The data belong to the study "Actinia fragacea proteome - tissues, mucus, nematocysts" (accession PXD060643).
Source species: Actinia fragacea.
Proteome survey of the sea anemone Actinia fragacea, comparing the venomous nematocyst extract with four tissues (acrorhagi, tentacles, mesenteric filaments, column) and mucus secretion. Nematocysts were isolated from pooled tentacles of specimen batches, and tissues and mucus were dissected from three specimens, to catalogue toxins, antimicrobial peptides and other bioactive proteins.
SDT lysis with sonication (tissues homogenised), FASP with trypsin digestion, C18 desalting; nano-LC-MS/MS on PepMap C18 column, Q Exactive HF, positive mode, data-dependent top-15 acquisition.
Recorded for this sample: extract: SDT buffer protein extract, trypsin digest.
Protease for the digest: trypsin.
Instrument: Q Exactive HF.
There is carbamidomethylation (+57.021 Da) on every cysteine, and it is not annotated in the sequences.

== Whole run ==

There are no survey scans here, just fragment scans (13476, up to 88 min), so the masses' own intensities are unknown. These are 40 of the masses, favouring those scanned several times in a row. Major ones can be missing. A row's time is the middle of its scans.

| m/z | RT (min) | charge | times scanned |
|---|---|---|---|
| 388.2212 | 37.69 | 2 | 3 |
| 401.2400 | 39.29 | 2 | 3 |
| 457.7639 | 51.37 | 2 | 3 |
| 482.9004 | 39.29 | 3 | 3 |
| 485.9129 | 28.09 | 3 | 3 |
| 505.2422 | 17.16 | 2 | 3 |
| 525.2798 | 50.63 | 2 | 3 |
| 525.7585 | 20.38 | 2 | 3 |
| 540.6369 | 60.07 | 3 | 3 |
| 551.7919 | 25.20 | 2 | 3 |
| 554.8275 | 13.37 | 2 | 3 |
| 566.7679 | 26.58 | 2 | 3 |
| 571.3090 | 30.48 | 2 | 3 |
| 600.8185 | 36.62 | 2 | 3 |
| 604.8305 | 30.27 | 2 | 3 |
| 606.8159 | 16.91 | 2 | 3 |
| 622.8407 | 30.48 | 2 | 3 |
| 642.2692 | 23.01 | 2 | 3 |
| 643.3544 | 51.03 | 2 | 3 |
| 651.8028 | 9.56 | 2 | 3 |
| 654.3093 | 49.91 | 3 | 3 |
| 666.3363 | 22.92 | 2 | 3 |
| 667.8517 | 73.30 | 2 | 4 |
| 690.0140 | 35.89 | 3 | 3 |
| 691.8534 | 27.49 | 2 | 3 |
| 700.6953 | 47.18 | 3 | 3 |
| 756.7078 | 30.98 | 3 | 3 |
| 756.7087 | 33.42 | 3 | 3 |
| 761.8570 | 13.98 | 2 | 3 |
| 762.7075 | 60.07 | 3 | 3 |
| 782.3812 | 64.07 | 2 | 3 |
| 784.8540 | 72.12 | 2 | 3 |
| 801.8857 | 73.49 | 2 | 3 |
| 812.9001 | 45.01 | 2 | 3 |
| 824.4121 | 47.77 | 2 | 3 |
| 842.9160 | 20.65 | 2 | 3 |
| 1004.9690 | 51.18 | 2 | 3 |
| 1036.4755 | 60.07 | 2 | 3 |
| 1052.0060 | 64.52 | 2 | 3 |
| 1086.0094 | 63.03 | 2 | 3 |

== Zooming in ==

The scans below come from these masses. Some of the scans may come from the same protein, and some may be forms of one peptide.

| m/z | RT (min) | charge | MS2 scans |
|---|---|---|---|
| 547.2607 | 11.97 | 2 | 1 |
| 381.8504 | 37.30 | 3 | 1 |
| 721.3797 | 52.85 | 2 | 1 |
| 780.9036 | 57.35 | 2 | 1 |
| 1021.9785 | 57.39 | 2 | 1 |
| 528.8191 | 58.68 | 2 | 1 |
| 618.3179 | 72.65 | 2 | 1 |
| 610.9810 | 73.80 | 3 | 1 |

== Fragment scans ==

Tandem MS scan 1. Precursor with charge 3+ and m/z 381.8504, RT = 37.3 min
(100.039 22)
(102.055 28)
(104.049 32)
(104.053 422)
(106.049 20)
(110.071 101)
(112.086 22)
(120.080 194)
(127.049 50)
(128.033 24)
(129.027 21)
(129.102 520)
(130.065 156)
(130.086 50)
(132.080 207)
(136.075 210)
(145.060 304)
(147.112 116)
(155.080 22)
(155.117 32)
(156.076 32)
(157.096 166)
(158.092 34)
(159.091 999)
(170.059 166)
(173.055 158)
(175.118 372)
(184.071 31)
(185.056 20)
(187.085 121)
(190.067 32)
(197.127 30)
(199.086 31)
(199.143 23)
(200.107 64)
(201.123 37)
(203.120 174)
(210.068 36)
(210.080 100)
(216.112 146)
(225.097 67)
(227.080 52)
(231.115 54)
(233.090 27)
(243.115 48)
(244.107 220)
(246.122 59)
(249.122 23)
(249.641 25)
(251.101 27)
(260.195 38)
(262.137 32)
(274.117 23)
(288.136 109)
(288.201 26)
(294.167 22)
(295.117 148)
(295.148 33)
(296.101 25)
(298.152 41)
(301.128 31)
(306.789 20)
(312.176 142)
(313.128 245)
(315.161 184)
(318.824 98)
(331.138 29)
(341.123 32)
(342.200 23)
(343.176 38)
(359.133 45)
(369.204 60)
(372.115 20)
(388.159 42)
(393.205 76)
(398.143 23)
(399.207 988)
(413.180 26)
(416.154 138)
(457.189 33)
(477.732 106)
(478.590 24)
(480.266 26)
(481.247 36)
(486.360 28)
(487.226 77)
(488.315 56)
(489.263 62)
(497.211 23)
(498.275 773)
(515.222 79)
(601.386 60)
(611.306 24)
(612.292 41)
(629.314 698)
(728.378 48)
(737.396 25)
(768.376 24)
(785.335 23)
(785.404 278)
Top candidate: no confident match

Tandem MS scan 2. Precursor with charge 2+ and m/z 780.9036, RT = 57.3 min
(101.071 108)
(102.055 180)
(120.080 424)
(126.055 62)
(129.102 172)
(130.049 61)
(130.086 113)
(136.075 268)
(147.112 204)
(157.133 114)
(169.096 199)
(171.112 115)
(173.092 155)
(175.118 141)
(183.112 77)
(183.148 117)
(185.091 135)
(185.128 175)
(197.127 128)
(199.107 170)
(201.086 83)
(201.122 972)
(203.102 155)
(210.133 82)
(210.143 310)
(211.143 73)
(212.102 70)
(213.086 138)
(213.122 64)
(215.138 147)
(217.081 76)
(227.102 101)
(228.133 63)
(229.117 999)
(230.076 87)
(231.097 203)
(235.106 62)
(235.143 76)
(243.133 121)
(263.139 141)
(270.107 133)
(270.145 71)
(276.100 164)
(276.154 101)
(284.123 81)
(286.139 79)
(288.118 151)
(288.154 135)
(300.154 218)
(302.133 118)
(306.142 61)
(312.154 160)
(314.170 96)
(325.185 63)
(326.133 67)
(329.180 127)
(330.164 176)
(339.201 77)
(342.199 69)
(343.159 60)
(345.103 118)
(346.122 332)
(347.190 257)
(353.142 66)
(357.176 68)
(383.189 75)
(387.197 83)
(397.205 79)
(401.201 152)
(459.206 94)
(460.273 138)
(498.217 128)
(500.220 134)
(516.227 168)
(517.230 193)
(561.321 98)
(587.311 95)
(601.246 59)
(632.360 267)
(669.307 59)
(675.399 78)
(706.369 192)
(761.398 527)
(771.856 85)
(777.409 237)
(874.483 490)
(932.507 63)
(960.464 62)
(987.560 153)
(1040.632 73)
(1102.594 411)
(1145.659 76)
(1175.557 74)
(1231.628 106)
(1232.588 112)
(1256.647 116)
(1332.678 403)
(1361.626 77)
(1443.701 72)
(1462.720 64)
Top candidate: VETEDLLEATIAEK (0.99)
Source protein: CAP-Gly domain-containing linker protein 1-like (LOC116296118, A0A6P8I5A1, Actinia tenebrosa)
Fragment ions:
- immonium E, 102.055
- y_1-H2O, 129.102
- y_1-NH3, 130.086
- y_1, 147.112
- a_2, 201.122
- b_2, 229.117
- y_2, 276.154
- internal EAT-H2O, 284.123
- internal EAT, 302.133
- b_3-H2O, 312.154
- internal LEA, 314.170
- y_3-H2O, 329.180
- b_3, 330.164
- internal DLL, 342.199
- internal TED, 346.122
- y_3, 347.190
- b_4, 459.206
- y_4, 460.273
- y_5, 561.321
- y_6, 632.360
- b_6-H2O, 669.307
- y_7, 761.398
- y_8, 874.483
- y_9, 987.560
- y_10, 1102.594
- y_11, 1231.628
- y_12, 1332.678
- y_13-H2O, 1443.701

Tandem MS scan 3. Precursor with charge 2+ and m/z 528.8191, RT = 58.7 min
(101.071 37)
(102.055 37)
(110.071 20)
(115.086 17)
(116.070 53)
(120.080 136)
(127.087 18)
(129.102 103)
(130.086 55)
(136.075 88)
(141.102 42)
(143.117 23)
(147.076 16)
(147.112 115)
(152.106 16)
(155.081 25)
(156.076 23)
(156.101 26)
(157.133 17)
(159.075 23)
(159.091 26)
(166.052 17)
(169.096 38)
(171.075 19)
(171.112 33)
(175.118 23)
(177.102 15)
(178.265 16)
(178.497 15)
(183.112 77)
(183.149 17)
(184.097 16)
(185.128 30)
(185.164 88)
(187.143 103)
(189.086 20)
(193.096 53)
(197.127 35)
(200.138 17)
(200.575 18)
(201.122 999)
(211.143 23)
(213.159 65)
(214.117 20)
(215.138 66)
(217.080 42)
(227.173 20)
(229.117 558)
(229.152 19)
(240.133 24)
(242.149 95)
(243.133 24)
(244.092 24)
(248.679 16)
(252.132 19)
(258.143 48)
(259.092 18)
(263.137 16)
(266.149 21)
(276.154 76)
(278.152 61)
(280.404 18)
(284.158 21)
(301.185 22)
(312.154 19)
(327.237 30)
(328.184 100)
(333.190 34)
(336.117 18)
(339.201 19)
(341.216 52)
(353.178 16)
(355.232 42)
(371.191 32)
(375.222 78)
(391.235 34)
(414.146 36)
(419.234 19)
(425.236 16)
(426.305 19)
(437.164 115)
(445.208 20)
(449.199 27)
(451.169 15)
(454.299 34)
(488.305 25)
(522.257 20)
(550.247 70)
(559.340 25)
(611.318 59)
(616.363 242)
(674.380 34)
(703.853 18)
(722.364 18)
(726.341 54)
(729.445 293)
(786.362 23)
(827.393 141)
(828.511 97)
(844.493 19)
Top candidate: DLVLGALVEK (0.99)
Source protein: Uncharacterized protein LOC116287253 isoform X1 (LOC116287253, A0A6P8H2A9, Actinia tenebrosa)
Fragment ions:
- immonium E, 102.055
- y_1-H2O, 129.102
- y_1-NH3, 130.086
- internal LG-CO, 143.117
- y_1, 147.112
- internal AL-CO, 157.133
- internal LG, 171.112
- internal AL, 185.128
- internal LV-CO, 185.164
- a_2, 201.122
- internal LV, 213.159
- b_2, 229.117
- internal LGA, 242.149
- y_2-H2O, 258.143
- y_2, 276.154
- b_3, 328.184
- internal VLGA, 341.216
- internal LGAL, 355.232
- y_3, 375.222
- y_4, 488.305
- y_5, 559.340
- y_6, 616.363
- y_7, 729.445
- y_8, 828.511

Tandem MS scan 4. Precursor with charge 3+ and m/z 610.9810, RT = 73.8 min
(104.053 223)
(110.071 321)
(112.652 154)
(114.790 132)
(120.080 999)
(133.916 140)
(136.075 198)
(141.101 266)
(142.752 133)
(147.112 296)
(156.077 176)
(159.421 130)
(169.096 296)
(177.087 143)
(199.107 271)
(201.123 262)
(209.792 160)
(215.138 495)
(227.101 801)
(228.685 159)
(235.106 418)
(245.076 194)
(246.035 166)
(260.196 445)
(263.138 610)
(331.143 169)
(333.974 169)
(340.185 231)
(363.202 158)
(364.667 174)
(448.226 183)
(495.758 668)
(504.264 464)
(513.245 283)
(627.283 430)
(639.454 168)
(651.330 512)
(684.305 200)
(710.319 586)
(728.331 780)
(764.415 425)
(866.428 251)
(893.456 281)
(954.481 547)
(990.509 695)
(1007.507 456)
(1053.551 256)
Top candidate: DFIHNTIPEIFDELK (0.99)
Source protein: Prosaposin-like (LOC116306814, A0A6P8IZZ5, Actinia tenebrosa)
Fragment ions:
- immonium H, 110.071
- immonium F, 120.080
- y_1, 147.112
- internal PE-CO, 199.107
- internal TI, 215.138
- internal PE, 227.101
- a_2, 235.106
- internal DE, 245.076
- y_2, 260.196
- internal IPE, 340.185
- b_6^2, 364.667
- y_8^2, 495.758
- y_4, 504.264
- b_4, 513.245
- b_5, 627.283
- y_5, 651.330
- b_6-H2O, 710.319
- b_6, 728.331
- y_6, 764.415
- y_7, 893.456
- y_8, 990.509

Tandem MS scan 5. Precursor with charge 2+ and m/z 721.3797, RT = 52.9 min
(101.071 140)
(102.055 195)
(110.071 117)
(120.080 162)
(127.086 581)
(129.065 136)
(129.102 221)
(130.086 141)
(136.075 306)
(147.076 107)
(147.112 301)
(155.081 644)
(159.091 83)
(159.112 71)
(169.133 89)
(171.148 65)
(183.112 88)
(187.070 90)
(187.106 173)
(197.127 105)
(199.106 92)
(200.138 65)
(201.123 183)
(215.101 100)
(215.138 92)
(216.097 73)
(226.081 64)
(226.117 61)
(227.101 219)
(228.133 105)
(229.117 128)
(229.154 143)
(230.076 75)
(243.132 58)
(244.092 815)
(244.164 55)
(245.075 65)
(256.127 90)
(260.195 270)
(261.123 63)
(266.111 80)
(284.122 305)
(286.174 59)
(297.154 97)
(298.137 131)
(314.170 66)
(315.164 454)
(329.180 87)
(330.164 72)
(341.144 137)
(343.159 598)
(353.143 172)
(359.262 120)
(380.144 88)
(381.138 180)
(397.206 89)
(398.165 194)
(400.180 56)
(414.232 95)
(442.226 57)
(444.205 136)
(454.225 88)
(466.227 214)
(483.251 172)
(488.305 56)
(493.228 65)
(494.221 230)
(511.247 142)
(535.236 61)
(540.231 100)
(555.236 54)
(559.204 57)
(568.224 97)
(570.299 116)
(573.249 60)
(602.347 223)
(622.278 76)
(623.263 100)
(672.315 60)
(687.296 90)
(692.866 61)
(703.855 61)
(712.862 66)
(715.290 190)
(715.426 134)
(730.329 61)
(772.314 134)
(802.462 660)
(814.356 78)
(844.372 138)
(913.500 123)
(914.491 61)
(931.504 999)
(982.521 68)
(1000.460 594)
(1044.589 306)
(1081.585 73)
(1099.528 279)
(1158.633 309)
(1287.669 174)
Top candidate: GPENLESLNEVLK (0.99)
Source protein: Dynein heavy chain 1, axonemal-like (LOC116288202, A0A6P8H5S6, Actinia tenebrosa)
Fragment ions:
- immonium E, 102.055
- a_2, 127.086
- y_1-H2O, 129.102
- y_1-NH3, 130.086
- y_1, 147.112
- b_2, 155.081
- internal SL-H2O, 183.112
- internal PE-CO, 199.106
- internal NL-CO, 200.138
- internal SL, 201.123
- internal LE-CO, 215.138
- internal EN-CO, 216.097
- internal EN-H2O, 226.081
- internal PE, 227.101
- internal NL, 228.133
- internal EV, 229.117
- internal LE, 243.132
- internal EN, 244.092
- a_3, 256.127
- y_2, 260.195
- b_3-H2O, 266.111
- b_3, 284.122
- internal SLN-H2O, 297.154
- internal SLN, 315.164
- internal LES, 330.164
- internal PEN, 341.144
- internal NEV, 343.159
- y_3, 359.262
- b_4-NH3, 381.138
- b_4, 398.165
- internal NLES, 444.205
- internal PENL, 454.225
- a_5, 483.251
- y_4, 488.305
- b_5-NH3, 494.221
- b_5, 511.247
- y_5, 602.347
- b_6-H2O, 622.278
- b_6-NH3, 623.263
- y_12^2, 692.866
- precursor-NH3^2, 712.862
- y_6, 715.426
- y_7, 802.462
- y_8-H2O, 913.500
- y_8, 931.504
- y_9, 1044.589
- y_10, 1158.633
- y_11, 1287.669

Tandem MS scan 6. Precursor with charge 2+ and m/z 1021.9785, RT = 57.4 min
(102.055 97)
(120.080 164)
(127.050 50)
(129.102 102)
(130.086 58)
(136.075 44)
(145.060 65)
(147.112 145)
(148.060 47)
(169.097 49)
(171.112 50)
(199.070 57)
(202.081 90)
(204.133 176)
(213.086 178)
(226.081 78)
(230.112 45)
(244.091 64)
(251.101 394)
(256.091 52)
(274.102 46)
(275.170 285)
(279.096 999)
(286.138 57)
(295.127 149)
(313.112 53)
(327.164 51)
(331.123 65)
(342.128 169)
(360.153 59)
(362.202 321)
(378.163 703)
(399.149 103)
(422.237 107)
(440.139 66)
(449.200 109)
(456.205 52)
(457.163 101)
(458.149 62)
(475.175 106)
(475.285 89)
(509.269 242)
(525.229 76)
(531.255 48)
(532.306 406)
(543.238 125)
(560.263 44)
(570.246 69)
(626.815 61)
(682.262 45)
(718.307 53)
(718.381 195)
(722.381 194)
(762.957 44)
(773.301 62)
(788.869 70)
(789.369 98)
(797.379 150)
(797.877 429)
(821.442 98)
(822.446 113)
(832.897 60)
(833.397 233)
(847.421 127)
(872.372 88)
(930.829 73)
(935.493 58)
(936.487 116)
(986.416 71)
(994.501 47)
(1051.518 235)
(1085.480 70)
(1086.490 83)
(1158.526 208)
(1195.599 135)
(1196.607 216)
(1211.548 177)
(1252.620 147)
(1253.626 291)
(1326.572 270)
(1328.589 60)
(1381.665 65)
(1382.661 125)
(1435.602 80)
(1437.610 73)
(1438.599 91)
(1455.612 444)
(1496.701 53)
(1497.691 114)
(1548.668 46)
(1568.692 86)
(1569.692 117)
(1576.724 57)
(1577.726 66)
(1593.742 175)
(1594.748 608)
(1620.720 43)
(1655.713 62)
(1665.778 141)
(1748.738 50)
Top candidate: GSENSIEDCGFKWGISGAK picked at isotope +1 (0.90)
Source protein: a variant or close relative of LOW QUALITY PROTEIN: scavenger receptor cysteine-rich domain superfamily protein-like (LOC116287676, A0A6P8H440, Actinia tenebrosa)
Fragment ions:
- immonium E, 102.055
- immonium F, 120.080
- b_2-H2O, 127.050
- y_1-H2O, 129.102
- y_1-NH3, 130.086
- b_2, 145.060
- y_1, 147.112
- b_3-H2O, 256.091
- b_3, 274.102
- y_3, 275.170
- y_4, 362.202
- b_5-H2O, 457.163
- b_5-NH3, 458.149
- b_5, 475.175
- y_5, 475.285
- y_6, 532.306
- b_6-H2O, 570.246
- y_7, 718.381

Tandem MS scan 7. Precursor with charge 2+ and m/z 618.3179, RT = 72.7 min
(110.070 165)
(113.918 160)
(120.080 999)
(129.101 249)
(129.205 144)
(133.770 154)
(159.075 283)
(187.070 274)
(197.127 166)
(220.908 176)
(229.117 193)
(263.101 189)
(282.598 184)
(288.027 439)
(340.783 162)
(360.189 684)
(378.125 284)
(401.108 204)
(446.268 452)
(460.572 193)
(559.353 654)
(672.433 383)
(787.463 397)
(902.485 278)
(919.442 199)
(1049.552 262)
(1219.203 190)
Top candidate: GEFDDLISALR (0.99)
Source protein: Disheveled-associated activator of morphogenesis 2-like (LOC116307050, A0A6P8J0Q7, Actinia tenebrosa)
Fragment ions:
- immonium F, 120.080
- a_2, 159.075
- b_2, 187.070
- internal DL, 229.117
- internal FD, 263.101
- internal FDD, 378.125
- y_4, 446.268
- y_5, 559.353
- y_6, 672.433
- y_7, 787.463
- y_8, 902.485
- y_9, 1049.552

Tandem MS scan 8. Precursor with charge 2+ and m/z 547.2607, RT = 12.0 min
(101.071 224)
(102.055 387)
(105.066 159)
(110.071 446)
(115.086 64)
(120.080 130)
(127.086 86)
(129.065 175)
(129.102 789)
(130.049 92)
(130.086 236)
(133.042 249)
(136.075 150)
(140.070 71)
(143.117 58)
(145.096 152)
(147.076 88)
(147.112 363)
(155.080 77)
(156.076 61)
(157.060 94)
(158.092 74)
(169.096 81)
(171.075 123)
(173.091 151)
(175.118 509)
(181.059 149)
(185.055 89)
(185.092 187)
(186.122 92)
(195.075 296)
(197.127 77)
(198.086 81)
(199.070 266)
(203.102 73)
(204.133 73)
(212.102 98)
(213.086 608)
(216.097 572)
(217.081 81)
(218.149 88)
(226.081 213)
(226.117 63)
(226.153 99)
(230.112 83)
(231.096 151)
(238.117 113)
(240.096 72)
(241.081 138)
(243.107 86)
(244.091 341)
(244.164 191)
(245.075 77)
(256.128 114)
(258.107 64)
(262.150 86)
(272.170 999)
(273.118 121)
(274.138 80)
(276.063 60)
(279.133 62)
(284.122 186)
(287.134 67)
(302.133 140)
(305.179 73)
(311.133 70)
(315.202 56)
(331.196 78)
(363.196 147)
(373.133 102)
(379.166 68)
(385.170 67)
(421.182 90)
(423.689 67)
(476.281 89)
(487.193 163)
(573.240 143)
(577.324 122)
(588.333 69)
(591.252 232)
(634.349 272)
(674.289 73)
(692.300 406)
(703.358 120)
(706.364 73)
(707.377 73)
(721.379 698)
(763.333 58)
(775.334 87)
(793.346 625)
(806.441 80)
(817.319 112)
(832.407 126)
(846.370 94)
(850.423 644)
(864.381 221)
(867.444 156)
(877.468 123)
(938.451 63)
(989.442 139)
Top candidate: NEESGTLTSR (0.99)
Source protein: CAP-Gly domain-containing linker protein 1-like (LOC116296118, A0A6P8I5A1, Actinia tenebrosa)
Fragment ions:
- immonium E, 102.055
- y_1-NH3, 158.092
- y_1, 175.118
- a_2, 216.097
- b_2-H2O, 226.081
- b_2, 244.091
- y_2, 262.150
- y_3, 363.196
- b_3, 373.133
- y_4, 476.281
- y_5, 577.324
- y_6, 634.349
- y_7, 721.379
- y_8-H2O, 832.407
- y_8, 850.423

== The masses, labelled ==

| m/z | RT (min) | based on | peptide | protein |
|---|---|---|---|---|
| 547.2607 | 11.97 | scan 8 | NEESGTLTSR | CAP-Gly domain-containing linker protein 1-like (A0A6P8I5A1) |
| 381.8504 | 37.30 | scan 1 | unknown | - |
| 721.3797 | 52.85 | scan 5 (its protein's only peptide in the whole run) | GPENLESLNEVLK | Dynein heavy chain 1, axonemal-like (A0A6P8H5S6) (rests on one peptide) |
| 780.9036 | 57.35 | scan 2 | VETEDLLEATIAEK | CAP-Gly domain-containing linker protein 1-like (A0A6P8I5A1) |
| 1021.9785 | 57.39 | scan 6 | GSENSIEDCGFKWGISGAK picked at isotope +1 | a variant or close relative of LOW QUALITY PROTEIN: scavenger receptor cysteine-rich domain superfamily protein-like (A0A6P8H440) |
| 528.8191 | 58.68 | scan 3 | DLVLGALVEK | Uncharacterized protein LOC116287253 isoform X1 (A0A6P8H2A9) |
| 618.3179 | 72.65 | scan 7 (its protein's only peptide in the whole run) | GEFDDLISALR | Disheveled-associated activator of morphogenesis 2-like (A0A6P8J0Q7) (rests on one peptide) |
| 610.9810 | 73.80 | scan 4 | DFIHNTIPEIFDELK | Prosaposin-like (A0A6P8IZZ5) |

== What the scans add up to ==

- Scans 2 and 8: 2 peptides of CAP-Gly domain-containing linker protein 1-like (LOC116296118, A0A6P8I5A1, Actinia tenebrosa). These scans cover residues 821-830 and 1295-1308 of its 1427 residues.